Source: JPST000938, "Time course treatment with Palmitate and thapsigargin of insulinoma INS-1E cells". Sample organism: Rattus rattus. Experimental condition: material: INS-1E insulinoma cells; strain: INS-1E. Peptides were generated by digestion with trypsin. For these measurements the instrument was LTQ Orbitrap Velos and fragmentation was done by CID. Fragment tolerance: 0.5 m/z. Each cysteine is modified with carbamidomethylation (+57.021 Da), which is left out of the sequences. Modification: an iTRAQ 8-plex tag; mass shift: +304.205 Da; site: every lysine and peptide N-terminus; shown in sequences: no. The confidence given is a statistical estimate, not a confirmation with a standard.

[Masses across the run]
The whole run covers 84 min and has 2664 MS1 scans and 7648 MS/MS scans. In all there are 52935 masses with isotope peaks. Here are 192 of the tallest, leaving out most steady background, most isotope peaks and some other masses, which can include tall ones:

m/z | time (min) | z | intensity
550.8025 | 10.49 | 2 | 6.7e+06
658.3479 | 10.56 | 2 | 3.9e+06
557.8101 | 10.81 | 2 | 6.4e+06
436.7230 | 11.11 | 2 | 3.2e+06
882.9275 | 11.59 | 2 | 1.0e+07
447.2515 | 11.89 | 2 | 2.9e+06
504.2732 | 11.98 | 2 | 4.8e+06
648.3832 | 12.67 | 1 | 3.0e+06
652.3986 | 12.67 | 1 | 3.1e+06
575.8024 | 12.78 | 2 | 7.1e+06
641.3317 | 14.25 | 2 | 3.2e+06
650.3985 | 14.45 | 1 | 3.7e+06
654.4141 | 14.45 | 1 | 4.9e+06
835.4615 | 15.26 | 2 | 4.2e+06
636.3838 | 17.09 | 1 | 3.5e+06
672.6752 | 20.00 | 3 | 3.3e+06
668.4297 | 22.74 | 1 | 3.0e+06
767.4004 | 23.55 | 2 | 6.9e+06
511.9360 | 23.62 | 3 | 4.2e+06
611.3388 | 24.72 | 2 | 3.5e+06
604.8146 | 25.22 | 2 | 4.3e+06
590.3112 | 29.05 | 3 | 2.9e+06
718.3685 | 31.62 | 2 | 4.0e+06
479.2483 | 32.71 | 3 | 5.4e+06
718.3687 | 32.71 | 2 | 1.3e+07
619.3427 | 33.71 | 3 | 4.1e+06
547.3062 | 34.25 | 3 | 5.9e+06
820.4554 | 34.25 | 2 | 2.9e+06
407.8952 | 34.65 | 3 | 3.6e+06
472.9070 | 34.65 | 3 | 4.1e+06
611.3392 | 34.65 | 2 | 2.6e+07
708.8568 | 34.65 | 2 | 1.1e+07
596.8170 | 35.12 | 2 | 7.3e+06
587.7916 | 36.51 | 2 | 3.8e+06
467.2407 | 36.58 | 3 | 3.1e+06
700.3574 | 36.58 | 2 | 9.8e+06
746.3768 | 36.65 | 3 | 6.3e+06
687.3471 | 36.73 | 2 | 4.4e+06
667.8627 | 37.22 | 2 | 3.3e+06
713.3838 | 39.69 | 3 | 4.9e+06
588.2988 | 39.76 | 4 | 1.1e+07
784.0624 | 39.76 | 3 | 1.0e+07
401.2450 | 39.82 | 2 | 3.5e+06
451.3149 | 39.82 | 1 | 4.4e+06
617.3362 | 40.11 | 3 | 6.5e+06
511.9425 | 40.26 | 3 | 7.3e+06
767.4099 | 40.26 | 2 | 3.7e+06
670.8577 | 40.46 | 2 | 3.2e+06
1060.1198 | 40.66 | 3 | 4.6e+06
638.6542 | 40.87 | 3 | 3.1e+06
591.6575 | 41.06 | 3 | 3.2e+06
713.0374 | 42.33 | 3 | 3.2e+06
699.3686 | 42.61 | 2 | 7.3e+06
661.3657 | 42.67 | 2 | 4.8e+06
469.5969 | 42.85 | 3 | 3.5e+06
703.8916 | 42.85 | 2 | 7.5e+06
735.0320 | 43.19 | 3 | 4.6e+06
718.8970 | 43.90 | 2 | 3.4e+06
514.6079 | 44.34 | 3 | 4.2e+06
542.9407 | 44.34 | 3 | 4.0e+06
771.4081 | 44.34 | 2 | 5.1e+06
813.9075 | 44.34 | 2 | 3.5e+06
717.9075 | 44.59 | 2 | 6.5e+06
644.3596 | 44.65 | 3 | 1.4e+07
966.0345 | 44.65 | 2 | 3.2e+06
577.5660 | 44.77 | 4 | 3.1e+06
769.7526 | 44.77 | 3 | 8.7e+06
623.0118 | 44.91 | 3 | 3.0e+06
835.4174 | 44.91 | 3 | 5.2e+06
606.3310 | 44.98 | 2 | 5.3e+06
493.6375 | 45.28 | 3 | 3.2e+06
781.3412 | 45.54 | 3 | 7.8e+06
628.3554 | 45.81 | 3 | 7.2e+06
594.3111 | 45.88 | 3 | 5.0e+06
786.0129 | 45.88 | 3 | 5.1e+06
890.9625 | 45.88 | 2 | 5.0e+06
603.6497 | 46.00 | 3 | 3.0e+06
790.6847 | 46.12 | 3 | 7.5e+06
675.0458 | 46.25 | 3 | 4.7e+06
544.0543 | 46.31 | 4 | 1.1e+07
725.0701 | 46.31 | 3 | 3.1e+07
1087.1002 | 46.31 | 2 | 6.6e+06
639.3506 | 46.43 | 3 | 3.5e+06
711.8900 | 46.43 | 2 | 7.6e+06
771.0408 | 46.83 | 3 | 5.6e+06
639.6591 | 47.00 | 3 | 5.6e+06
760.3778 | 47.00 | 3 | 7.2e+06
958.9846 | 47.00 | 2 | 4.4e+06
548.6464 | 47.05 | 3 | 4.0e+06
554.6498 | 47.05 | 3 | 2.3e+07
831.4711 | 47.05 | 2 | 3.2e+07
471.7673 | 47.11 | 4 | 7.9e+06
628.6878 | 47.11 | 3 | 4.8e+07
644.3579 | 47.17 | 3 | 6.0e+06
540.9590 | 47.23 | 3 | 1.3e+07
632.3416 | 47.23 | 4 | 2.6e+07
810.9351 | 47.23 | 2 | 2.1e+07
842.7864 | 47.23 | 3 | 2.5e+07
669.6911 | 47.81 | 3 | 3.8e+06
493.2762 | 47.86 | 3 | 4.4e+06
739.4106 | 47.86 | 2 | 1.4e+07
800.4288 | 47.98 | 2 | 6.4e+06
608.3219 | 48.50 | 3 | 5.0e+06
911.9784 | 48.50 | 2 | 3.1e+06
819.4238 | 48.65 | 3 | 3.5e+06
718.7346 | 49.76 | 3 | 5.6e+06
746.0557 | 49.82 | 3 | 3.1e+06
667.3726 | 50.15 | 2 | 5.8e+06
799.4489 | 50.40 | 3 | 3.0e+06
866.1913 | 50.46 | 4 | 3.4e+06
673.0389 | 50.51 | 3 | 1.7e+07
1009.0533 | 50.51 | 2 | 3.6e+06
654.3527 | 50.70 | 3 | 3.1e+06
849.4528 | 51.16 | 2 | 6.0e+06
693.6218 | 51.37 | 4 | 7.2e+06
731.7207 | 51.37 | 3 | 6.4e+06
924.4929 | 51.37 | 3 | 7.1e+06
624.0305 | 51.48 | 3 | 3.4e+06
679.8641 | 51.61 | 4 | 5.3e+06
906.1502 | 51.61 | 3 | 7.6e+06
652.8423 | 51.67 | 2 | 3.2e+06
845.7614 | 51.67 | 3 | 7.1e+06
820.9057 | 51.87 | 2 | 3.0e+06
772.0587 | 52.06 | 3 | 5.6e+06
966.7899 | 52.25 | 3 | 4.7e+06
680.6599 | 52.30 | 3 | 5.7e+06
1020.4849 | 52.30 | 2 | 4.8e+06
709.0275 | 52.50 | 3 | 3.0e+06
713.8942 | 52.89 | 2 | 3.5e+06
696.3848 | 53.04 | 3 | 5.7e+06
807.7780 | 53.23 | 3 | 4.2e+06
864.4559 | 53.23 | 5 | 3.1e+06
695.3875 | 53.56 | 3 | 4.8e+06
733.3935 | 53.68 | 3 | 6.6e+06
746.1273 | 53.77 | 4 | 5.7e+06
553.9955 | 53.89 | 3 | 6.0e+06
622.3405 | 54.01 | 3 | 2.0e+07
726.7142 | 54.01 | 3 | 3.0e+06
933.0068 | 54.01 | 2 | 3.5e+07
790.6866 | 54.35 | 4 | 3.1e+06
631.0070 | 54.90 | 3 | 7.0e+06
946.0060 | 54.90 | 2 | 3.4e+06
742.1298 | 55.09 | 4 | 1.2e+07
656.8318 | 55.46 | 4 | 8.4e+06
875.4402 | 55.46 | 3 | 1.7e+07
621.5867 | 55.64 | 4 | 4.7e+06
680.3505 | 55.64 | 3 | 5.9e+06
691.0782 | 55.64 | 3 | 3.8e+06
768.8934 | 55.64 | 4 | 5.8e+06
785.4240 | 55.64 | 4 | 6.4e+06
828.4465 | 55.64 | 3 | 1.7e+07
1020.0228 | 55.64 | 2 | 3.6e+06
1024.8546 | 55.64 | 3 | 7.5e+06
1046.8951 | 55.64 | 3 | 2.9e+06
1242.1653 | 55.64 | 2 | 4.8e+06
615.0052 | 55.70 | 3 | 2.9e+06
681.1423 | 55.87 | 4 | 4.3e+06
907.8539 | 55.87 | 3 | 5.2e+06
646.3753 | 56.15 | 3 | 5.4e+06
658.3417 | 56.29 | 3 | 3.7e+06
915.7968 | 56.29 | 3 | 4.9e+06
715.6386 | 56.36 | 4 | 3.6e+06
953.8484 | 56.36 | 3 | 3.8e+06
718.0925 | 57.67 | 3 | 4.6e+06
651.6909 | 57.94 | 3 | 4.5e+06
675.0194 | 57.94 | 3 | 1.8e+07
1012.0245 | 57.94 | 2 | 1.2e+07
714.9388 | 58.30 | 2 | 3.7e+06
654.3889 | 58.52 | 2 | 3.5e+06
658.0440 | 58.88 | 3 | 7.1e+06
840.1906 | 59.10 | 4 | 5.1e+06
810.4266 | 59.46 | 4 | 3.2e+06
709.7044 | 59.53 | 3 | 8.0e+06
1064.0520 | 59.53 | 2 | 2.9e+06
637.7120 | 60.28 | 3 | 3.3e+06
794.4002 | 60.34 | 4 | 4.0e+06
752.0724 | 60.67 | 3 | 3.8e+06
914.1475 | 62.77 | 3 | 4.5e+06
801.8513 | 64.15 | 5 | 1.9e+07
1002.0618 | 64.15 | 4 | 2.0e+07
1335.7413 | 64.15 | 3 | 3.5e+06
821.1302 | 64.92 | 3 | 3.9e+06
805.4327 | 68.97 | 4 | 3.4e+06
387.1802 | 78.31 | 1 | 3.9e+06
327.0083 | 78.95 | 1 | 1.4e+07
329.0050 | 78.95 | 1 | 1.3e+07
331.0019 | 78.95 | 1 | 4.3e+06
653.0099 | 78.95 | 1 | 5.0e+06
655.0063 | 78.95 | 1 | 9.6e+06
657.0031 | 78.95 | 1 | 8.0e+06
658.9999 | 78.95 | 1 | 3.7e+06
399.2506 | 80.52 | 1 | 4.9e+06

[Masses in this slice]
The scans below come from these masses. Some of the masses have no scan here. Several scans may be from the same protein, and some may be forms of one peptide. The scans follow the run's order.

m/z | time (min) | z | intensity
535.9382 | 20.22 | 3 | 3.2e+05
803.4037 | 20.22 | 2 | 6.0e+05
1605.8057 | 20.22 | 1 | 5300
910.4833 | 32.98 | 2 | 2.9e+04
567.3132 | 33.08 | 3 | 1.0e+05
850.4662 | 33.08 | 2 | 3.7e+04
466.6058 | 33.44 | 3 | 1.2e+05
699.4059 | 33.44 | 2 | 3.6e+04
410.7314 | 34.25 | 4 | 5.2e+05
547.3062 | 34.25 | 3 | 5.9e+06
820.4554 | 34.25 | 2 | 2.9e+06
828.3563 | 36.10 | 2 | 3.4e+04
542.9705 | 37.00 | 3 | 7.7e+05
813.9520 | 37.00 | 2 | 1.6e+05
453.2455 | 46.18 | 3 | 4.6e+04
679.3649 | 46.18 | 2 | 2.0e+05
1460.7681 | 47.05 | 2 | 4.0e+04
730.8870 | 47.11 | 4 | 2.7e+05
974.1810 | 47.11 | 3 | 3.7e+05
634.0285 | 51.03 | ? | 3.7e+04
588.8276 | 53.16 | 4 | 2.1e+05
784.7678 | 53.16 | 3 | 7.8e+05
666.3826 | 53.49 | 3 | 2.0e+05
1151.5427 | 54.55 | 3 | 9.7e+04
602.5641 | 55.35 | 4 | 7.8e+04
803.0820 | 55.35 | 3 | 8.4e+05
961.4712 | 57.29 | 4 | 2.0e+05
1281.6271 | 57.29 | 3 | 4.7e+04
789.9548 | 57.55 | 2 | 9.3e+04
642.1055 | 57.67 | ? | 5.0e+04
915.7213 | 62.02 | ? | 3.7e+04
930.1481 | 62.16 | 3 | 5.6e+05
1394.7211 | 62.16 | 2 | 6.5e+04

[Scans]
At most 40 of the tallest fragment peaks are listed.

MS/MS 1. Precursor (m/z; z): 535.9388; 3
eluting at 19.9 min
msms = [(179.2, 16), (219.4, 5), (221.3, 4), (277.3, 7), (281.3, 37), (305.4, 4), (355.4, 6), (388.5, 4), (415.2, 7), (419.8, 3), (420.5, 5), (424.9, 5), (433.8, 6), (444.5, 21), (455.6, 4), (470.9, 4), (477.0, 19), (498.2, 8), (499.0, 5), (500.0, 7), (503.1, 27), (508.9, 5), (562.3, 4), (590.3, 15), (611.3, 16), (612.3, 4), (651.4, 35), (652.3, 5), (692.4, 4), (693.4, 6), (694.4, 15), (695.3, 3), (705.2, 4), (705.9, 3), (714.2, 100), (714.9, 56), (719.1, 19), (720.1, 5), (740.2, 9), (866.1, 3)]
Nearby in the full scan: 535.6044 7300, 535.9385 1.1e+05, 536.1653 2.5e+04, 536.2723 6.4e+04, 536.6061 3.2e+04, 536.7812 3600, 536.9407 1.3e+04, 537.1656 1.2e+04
Possible peptides: {"DGLEM(+15.99)EKC": "confident, 99%"}
Protein: Translationally-controlled tumor protein (Tpt1, P63029, Rattus norvegicus)
Identified fragments: y1 at 179.2; y2 at 611.3; y3 at 740.2; y4++ at 444.5; y5++ at 508.9; b2 at 477.0; b3 at 590.3; b4 at 719.1; b5++ at 433.8; b6++ at 498.2; b7++ at 714.2; a3 at 562.3; y2 M+1 at 612.3; b4 M+1 at 720.1

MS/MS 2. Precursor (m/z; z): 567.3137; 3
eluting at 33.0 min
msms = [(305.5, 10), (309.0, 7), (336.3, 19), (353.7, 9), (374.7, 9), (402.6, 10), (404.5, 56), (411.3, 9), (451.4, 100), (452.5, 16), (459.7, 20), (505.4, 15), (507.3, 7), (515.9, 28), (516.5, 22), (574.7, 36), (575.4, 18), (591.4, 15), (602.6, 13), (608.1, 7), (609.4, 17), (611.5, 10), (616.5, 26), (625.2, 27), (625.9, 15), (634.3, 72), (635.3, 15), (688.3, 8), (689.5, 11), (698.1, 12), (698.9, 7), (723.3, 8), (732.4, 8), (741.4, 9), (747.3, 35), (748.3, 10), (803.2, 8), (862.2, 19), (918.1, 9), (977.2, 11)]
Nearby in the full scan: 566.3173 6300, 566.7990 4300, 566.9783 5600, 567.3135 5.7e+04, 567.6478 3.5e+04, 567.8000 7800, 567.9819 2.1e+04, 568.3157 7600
Possible peptides: {"VTEIDDNGTK": "confident, 99%"}
Protein: Marker of proliferation Ki-67 (Mki67, D4A0Y6, Rattus norvegicus)
Identified fragments: y1 at 451.4; y3 at 609.4; y4 at 723.3; b1 at 404.5; b2 at 505.4; b3 at 634.3; b4 at 747.3; b8++ at 574.7; b9++ at 625.2; y3-H2O at 591.4; b9-H2O++ or b3-H2O at 616.5; y1 M+1 at 452.5; b3 M+1 at 635.3; b4 M+1 at 748.3

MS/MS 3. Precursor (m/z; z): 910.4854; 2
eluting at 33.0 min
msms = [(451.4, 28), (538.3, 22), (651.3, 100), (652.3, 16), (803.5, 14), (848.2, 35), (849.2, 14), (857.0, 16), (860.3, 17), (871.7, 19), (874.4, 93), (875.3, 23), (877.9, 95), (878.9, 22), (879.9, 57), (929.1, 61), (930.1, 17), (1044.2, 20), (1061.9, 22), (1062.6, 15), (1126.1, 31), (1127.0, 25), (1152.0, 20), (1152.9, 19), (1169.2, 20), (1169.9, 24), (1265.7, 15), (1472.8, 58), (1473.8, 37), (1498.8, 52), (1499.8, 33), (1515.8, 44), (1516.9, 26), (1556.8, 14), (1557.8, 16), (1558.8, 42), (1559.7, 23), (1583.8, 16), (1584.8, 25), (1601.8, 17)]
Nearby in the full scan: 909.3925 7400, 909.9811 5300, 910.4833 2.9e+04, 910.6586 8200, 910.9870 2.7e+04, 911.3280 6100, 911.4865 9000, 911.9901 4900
Possible peptides: not identified

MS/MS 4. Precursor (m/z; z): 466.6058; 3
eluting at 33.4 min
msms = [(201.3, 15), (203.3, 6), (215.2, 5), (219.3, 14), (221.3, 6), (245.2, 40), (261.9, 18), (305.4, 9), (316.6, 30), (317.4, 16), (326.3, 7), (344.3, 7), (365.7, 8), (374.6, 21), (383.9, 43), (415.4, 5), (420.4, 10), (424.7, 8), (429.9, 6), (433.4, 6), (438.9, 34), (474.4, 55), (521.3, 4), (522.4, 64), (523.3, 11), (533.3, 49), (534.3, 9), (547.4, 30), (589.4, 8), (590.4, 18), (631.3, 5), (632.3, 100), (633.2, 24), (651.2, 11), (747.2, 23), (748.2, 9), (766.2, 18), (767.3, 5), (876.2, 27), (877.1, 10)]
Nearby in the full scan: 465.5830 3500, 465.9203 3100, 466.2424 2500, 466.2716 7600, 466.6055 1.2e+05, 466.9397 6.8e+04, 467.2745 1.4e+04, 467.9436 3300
Possible peptides: {"DLVDEAK": "confident, 99%"}
Protein: Kelch-like protein 20 (Klhl20, D3Z8N4, Rattus norvegicus) (or a close relative)
Identified fragments: y2 at 522.4; y2++ at 261.9; y3 at 651.2; y3++ at 326.3; y4 at 766.2; y4++ at 383.9; y5++ at 433.4; b2 at 533.3; b3 at 632.3; b4 at 747.2; b5 at 876.2; b5++ at 438.9; b6++ at 474.4; b4++ or y4-H2O++ at 374.6; y2 M+1 at 523.3; b2 M+1 at 534.3; b3 M+1 at 633.2; b4 M+1 at 748.2; y4 M+1 at 767.3; b5 M+1 at 877.1

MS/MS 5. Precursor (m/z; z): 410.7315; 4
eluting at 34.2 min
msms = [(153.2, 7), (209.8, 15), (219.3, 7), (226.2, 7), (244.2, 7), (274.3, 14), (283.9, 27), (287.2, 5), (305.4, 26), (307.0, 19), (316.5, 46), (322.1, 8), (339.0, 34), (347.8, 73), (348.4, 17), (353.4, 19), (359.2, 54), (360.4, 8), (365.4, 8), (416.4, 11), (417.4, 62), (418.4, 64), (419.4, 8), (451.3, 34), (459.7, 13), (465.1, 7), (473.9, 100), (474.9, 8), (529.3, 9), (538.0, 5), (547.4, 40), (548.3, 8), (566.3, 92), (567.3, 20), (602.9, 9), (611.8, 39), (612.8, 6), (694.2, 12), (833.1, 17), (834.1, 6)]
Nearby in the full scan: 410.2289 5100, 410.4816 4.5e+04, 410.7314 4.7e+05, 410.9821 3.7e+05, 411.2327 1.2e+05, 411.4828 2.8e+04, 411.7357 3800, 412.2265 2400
Possible peptides: {"LEGDNIQDK": "confident, 99%"}
Protein: Staphylococcal nuclease domain-containing protein 1 (Snd1, Q66X93, Rattus norvegicus)
Identified fragments: y1 at 451.3; y1++ at 226.2; y2 at 566.3; y2++ at 283.9; y3 at 694.2; y3++ at 347.8; y8++ at 611.8; b1 at 418.4; b1++ at 209.8; b2++ at 274.3; b4++ at 360.4; b5++ at 417.4; b6++ at 473.9; b7++ at 538.0; y8-H2O++ at 602.9; b2 or y7++ at 547.4; b1 M+1 at 419.4; y2 M+1 at 567.3

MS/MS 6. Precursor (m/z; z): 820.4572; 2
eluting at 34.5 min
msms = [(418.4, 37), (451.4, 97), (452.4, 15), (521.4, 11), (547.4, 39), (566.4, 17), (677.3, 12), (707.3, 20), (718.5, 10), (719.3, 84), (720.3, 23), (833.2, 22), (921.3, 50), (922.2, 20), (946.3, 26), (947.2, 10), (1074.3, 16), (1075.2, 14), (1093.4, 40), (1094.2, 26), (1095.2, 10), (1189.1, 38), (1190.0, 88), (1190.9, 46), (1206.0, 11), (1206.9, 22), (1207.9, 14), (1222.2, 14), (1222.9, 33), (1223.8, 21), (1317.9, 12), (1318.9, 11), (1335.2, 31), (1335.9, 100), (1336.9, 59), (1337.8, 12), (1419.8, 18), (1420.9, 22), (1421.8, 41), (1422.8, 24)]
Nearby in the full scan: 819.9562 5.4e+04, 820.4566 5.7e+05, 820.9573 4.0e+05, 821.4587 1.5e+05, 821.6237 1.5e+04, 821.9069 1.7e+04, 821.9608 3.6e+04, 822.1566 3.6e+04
Same neutral mass as scan 5, in a different charge state and at about the same time. Shared peaks include scan 5's b1, y1 and y2.
Possible peptides: {"LEGDNIQDK": "confident, 99%"}
Protein: Staphylococcal nuclease domain-containing protein 1 (Snd1, Q66X93, Rattus norvegicus)
Identified fragments: y1 at 451.4; y2 at 566.4; y5 at 921.3; y7 at 1093.4; y8 at 1222.9; b1 at 418.4; b4 at 719.3; b5 at 833.2; b6 at 946.3; b7 at 1074.3; y3-NH3 at 677.3; b2 or y7++ at 547.4; y1 M+1 at 452.4; b4 M+1 at 720.3; y5 M+1 at 922.2; b6 M+1 at 947.2; b7 M+1 at 1075.2; y7 M+1 at 1094.2; y8 M+1 at 1223.8

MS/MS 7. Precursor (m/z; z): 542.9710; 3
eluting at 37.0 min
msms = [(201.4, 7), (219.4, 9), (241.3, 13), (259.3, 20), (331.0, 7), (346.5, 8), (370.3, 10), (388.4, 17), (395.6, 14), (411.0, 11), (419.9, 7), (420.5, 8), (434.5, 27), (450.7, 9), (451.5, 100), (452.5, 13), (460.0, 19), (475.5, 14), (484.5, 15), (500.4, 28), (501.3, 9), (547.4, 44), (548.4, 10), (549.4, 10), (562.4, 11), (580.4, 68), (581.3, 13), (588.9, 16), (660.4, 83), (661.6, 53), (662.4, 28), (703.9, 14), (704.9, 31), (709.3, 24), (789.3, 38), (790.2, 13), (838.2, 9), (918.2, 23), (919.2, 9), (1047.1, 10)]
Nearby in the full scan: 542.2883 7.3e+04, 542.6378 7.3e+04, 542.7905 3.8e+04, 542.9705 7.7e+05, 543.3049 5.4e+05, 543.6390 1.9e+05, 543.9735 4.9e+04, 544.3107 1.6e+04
Possible peptides: {"EIIEEEEK": "confident, 99%"}
Protein: cGMP-inhibited 3',5'-cyclic phosphodiesterase 3B (Pde3b, Q63085, Rattus norvegicus)
Identified fragments: y1 at 451.5; y2 at 580.4; y3 at 709.3; y4++ at 419.9; y5++ at 484.5; b2 at 547.4; b3 at 660.4; b3++ at 331.0; b4 at 789.3; b4++ at 395.6; b5++ at 460.0; y2-H2O at 562.4; y1 M+1 at 452.5; b2 M+1 at 548.4; y2 M+1 at 581.3; b4 M+1 at 790.2

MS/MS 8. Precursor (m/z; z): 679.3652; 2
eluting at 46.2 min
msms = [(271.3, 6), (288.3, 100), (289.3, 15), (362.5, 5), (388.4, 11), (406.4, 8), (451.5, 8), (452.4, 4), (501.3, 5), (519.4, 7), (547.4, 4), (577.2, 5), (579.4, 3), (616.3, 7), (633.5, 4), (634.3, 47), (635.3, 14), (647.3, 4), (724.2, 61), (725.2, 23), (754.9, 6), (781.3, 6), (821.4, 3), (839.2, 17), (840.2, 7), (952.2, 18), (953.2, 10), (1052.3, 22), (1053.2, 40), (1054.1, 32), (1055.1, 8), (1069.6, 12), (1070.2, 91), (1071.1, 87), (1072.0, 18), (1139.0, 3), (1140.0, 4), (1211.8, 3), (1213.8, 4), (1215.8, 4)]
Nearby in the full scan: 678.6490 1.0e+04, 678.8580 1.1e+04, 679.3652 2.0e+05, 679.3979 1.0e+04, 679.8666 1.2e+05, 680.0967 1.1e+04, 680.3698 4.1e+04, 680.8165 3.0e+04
Possible peptides: {"TIDFSSDLR": "confident, 99%"}
Protein: non-specific serine/threonine protein kinase (Lats1, F1M2K4, Rattus norvegicus)
Identified fragments: y2 at 288.3; y5 at 577.2; y6 at 724.2; y6++ at 362.5; y7 at 839.2; y8 at 952.2; b1 at 406.4; b2 at 519.4; b3 at 634.3; b4 at 781.3; b7 at 1070.2; y7-H2O at 821.4; b2-H2O at 501.3; b3-H2O at 616.3; b7-H2O at 1052.3; b3 M+1 at 635.3; y6 M+1 at 725.2; y7 M+1 at 840.2; y8 M+1 at 953.2

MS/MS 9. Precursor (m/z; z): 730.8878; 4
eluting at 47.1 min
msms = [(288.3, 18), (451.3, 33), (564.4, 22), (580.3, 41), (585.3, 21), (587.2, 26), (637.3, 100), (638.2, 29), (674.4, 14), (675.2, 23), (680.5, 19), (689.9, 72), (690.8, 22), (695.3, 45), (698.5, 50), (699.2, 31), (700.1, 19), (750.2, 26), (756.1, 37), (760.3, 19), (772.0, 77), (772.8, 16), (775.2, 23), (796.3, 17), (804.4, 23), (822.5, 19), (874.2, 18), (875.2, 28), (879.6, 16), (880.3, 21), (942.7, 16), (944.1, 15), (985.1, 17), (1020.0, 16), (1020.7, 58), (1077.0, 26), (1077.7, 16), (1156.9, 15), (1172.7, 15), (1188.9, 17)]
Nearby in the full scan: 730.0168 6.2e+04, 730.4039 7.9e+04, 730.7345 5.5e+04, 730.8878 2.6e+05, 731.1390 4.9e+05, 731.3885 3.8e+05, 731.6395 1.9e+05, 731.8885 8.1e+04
Possible peptides: {"QLQGTNSEDTPPPTASEILGEK": "fairly confident, 90%"}
Protein: Marker of proliferation Ki-67 (Mki67, D4A0Y6, Rattus norvegicus)
Identified fragments: y1 at 451.3; y2 at 580.3; y3 at 637.3; y4 at 750.2; y10++ at 675.2; y12++ at 772.0; y13++ at 822.5; y14++ at 880.3; b3 at 674.4; b10++ at 689.9; b17-H2O++ at 1020.7; b18-H2O++ at 1077.0; a5 at 804.4; y3 M+1 at 638.2

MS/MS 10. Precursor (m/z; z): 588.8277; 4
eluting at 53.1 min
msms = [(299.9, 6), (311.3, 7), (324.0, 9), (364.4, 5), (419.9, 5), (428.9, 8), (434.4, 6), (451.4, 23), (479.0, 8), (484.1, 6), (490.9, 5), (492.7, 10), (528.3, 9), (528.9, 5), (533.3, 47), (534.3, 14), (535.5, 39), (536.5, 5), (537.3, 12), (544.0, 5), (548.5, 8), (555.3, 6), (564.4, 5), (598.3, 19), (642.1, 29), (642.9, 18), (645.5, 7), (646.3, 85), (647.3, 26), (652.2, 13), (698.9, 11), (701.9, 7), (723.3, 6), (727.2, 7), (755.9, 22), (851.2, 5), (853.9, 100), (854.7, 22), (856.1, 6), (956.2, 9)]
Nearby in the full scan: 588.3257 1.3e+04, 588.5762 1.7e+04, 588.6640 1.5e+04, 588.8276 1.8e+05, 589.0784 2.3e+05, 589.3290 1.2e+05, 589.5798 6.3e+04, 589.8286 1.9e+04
Possible peptides: {"EVIPVNILDAQEEM(+15.99)K": "confident, 99%"}
Protein: Bifunctional glutamate/proline--tRNA ligase (Eprs1, A0A8I6GJ92, Rattus norvegicus)
Identified fragments: y1 at 451.4; y2 at 598.3; y3 at 727.2; y4++ at 428.9; y5++ at 492.7; y6++ at 528.3; y8++ at 642.1; y9++ at 698.9; y10++ at 755.9; y12++ at 853.9; b2 at 533.3; b3 at 646.3; b7++ at 535.5; b2 M+1 at 534.3; b3 M+1 at 647.3

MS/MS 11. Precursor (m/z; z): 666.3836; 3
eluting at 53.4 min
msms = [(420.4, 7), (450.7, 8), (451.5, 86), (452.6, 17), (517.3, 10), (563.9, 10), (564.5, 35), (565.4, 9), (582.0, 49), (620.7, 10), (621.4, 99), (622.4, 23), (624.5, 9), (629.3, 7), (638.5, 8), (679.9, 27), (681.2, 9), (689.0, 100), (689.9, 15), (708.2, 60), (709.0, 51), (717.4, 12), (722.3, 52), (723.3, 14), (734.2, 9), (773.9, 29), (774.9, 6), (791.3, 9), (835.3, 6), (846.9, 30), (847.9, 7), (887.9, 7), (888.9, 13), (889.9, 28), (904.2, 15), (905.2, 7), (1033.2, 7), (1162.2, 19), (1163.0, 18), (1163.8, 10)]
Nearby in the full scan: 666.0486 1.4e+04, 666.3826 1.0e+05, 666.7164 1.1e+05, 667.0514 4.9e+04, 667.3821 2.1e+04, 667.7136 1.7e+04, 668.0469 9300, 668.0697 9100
Possible peptides: {"DGSGLGLEEITGLK": "confident, 99%"}
Protein: AFG2 AAA ATPase homolog A (Afg2a, A0A8I6A2A6, Rattus norvegicus)
Identified fragments: y1 at 451.5; y2 at 564.5; y4 at 722.3; b1 at 420.4; b5 at 734.2; b8++ at 517.3; b9++ at 582.0; b10++ at 638.5; b13++ at 773.9; b10-H2O++ at 629.3; y3 or b4 at 621.4; b11-H2O++ or y10-H2O++ at 679.9; y10++ or b11++ at 689.0; b12++ or y11++ at 717.4; y1 M+1 at 452.6; y2 M+1 at 565.4; y4 M+1 at 723.3

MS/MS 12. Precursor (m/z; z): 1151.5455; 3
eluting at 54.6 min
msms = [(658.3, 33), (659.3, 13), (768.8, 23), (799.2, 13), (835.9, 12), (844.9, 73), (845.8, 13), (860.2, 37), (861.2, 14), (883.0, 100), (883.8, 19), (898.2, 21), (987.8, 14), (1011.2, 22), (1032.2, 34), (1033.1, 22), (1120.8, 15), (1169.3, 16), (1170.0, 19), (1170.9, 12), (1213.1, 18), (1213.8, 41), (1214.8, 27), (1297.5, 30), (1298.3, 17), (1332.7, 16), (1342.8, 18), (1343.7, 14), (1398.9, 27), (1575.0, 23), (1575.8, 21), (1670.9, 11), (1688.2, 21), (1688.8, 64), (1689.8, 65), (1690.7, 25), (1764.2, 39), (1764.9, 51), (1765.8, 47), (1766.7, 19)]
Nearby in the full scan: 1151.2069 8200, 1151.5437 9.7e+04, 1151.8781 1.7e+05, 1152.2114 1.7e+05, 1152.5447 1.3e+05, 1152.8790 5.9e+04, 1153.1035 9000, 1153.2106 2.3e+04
Possible peptides: unidentified

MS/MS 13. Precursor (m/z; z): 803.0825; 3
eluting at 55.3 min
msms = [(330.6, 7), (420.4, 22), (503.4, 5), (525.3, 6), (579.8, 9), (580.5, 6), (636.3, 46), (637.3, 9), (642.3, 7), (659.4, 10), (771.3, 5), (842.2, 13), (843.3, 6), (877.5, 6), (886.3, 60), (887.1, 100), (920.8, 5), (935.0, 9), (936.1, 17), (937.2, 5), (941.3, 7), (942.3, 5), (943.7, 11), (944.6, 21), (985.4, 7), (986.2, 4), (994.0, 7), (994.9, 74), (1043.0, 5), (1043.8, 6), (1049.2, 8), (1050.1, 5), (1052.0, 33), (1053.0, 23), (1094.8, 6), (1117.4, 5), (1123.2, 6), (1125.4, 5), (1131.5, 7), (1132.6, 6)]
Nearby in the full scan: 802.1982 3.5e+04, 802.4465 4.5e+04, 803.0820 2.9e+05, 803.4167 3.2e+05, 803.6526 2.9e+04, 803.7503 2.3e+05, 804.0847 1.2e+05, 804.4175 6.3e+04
Possible peptides: {"DTN(+0.98)GENIAESLVAEGLASRR": "fairly confident, 85%"}
Protein: Staphylococcal nuclease domain-containing protein 1 (Snd1, Q66X93, Rattus norvegicus)
Identified fragments: y6 at 659.4; y11++ at 579.8; y17++ at 886.3; y18++ at 943.7; y19++ at 994.9; b1 at 420.4; b3 at 636.3; y6-NH3 at 642.3; y7-NH3 at 771.3; y17-H2O++ at 877.5; y18-H2O++ at 935.0; b3 M+1 at 637.3

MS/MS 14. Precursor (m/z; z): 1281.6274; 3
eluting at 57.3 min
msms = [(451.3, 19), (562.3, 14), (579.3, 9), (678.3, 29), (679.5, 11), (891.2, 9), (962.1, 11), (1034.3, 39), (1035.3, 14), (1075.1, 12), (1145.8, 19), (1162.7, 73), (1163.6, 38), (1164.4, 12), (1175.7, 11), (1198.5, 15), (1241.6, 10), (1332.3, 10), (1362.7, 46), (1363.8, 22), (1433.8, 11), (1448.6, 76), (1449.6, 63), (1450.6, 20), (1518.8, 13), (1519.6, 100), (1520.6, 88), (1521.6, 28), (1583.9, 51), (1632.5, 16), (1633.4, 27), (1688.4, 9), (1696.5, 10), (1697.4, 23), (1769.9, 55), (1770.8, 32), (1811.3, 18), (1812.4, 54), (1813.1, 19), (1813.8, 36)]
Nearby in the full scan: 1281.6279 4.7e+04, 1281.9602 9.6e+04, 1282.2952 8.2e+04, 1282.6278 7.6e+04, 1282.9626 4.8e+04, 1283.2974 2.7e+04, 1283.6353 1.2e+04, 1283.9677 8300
Possible peptides: {"YM(+15.99)NCGQTCIAPDYILCEASLQDQIVQK": "fairly confident, 90%"}
Protein: a variant or close relative of Aldehyde dehydrogenase family 3 member A2 (Aldh3a2, P30839, Rattus norvegicus)
Identified fragments: y1 at 451.3; y2 at 579.3; y3 at 678.3; y7 at 1162.7; y9 at 1362.7; y10 at 1433.8; y18++ at 1198.5; y26++ at 1688.4; b9 at 1448.6; b10 at 1519.6; b25++ at 1632.5; y2-NH3 at 562.3; b20-H2O++ at 1332.3; y3 M+1 at 679.5; y7 M+1 at 1163.6; y9 M+1 at 1363.8; b9 M+1 at 1449.6; b10 M+1 at 1520.6

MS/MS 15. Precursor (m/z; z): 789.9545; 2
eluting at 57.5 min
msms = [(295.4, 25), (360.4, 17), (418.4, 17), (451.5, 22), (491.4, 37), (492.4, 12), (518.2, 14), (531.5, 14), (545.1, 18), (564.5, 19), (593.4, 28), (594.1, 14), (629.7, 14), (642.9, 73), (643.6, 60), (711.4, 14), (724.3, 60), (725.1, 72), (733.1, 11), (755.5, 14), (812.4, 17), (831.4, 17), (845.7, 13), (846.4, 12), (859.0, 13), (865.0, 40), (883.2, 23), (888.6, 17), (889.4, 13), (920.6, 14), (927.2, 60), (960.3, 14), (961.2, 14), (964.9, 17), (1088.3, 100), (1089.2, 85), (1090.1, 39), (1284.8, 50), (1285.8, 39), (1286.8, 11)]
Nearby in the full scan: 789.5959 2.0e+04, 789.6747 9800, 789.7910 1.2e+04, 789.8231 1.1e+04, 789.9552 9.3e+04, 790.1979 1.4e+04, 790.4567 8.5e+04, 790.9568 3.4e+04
Possible peptides: {"LLTAQEQPVYI": "confident, 99%"}
Protein: Amyloid-beta A4 precursor protein-binding family A member 1 (Apba1, O35430, Rattus norvegicus)
Identified fragments: y2 at 295.4; y4 at 491.4; b1 at 418.4; b2 at 531.5; b5 at 831.4; b9 at 1284.8; y4 M+1 at 492.4; b9 M+1 at 1285.8

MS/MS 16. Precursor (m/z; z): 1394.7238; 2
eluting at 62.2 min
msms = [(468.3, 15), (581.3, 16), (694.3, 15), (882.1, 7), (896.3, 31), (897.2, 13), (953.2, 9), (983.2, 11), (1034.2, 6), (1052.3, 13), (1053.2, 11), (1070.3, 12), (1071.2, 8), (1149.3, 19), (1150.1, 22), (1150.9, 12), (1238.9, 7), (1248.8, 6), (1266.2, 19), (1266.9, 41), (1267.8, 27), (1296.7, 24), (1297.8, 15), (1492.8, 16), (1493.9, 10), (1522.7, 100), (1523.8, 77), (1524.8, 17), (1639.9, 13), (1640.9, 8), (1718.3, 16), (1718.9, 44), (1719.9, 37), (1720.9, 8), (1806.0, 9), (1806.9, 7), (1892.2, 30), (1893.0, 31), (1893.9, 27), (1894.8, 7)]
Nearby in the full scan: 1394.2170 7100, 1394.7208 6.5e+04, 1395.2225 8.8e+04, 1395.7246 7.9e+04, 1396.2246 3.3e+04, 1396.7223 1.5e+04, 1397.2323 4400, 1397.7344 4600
Possible peptides: {"YILSDSSPVPEFPVAYLTSENR": "confident, 99%"}
Protein: Carnitine O-palmitoyltransferase 2, mitochondrial (Cpt2, P18886, Rattus norvegicus)
Identified fragments: y7 at 882.1; y8 at 953.2; y9 at 1052.3; y11 at 1296.7; y13 at 1522.7; y15 at 1718.9; y16 at 1806.0; b1 at 468.3; b2 at 581.3; b3 at 694.3; b5 at 896.3; b7 at 1070.3; b9 at 1266.9; b11 at 1492.8; b12 at 1639.9; b9-H2O at 1248.8; a9 at 1238.9; y10 or b8-H2O at 1149.3; b5 M+1 at 897.2; y9 M+1 at 1053.2; b7 M+1 at 1071.2; b9 M+1 at 1267.8; y11 M+1 at 1297.8; b11 M+1 at 1493.9; y13 M+1 at 1523.8; b12 M+1 at 1640.9; y15 M+1 at 1719.9; y16 M+1 at 1806.9

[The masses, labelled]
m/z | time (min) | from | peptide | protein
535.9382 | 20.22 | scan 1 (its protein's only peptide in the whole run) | DGLEM(+15.99)EKC | Tpt1 (rests on one peptide)
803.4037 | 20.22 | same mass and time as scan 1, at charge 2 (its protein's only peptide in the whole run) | DGLEM(+15.99)EKC | Tpt1 (rests on one peptide)
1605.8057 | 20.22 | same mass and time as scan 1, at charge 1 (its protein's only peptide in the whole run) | DGLEM(+15.99)EKC | Tpt1 (rests on one peptide)
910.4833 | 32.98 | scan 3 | unassigned | -
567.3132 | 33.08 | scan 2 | VTEIDDNGTK | Mki67
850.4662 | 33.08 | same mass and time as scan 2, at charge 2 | VTEIDDNGTK | Mki67
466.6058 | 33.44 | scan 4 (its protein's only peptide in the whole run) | DLVDEAK | Klhl20 (or a close relative) (rests on one peptide)
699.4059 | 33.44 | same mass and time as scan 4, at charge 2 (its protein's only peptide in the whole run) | DLVDEAK | Klhl20 (or a close relative) (rests on one peptide)
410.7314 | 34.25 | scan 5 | LEGDNIQDK | Snd1
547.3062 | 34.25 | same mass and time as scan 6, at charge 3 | LEGDNIQDK | Snd1
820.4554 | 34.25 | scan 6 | LEGDNIQDK | Snd1
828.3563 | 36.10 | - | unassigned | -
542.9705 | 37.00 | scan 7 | EIIEEEEK | Pde3b
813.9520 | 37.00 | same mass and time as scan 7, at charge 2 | EIIEEEEK | Pde3b
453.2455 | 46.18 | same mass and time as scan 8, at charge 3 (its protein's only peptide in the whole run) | TIDFSSDLR | Lats1 (rests on one peptide)
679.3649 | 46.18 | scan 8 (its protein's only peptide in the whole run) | TIDFSSDLR | Lats1 (rests on one peptide)
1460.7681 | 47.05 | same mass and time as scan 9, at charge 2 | QLQGTNSEDTPPPTASEILGEK | Mki67
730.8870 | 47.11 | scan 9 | QLQGTNSEDTPPPTASEILGEK | Mki67
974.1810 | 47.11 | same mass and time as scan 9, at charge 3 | QLQGTNSEDTPPPTASEILGEK | Mki67
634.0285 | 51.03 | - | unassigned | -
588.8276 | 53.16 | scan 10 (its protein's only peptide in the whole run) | EVIPVNILDAQEEM(+15.99)K | Eprs1 (rests on one peptide)
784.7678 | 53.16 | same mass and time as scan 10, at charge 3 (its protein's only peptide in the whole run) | EVIPVNILDAQEEM(+15.99)K | Eprs1 (rests on one peptide)
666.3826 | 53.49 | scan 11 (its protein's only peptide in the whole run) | DGSGLGLEEITGLK | Afg2a (rests on one peptide)
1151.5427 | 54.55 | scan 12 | unassigned | -
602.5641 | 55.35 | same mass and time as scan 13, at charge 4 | DTN(+0.98)GENIAESLVAEGLASRR | Snd1
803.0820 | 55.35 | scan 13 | DTN(+0.98)GENIAESLVAEGLASRR | Snd1
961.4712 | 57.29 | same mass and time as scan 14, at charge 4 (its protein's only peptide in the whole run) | YM(+15.99)NCGQTCIAPDYILCEASLQDQIVQK | a variant or close relative of Aldh3a2 (rests on one peptide)
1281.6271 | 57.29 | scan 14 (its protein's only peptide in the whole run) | YM(+15.99)NCGQTCIAPDYILCEASLQDQIVQK | a variant or close relative of Aldh3a2 (rests on one peptide)
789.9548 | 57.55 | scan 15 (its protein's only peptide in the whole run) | LLTAQEQPVYI | Apba1 (rests on one peptide)
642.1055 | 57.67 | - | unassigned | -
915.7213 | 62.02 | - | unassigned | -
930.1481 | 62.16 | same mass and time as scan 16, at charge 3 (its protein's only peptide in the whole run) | YILSDSSPVPEFPVAYLTSENR | Cpt2 (rests on one peptide)
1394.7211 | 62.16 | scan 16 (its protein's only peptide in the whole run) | YILSDSSPVPEFPVAYLTSENR | Cpt2 (rests on one peptide)

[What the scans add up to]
- Scans 2 and 9: 2 peptides of Marker of proliferation Ki-67 (Mki67, D4A0Y6, Rattus norvegicus). These scans cover residues 730-751 and 2755-2764 of its 3121 residues.
- Scans 5, 6 and 13: 2 peptides of Staphylococcal nuclease domain-containing protein 1 (Snd1, Q66X93, Rattus norvegicus). These scans cover residues 116-135 and 377-385 of its 909 residues.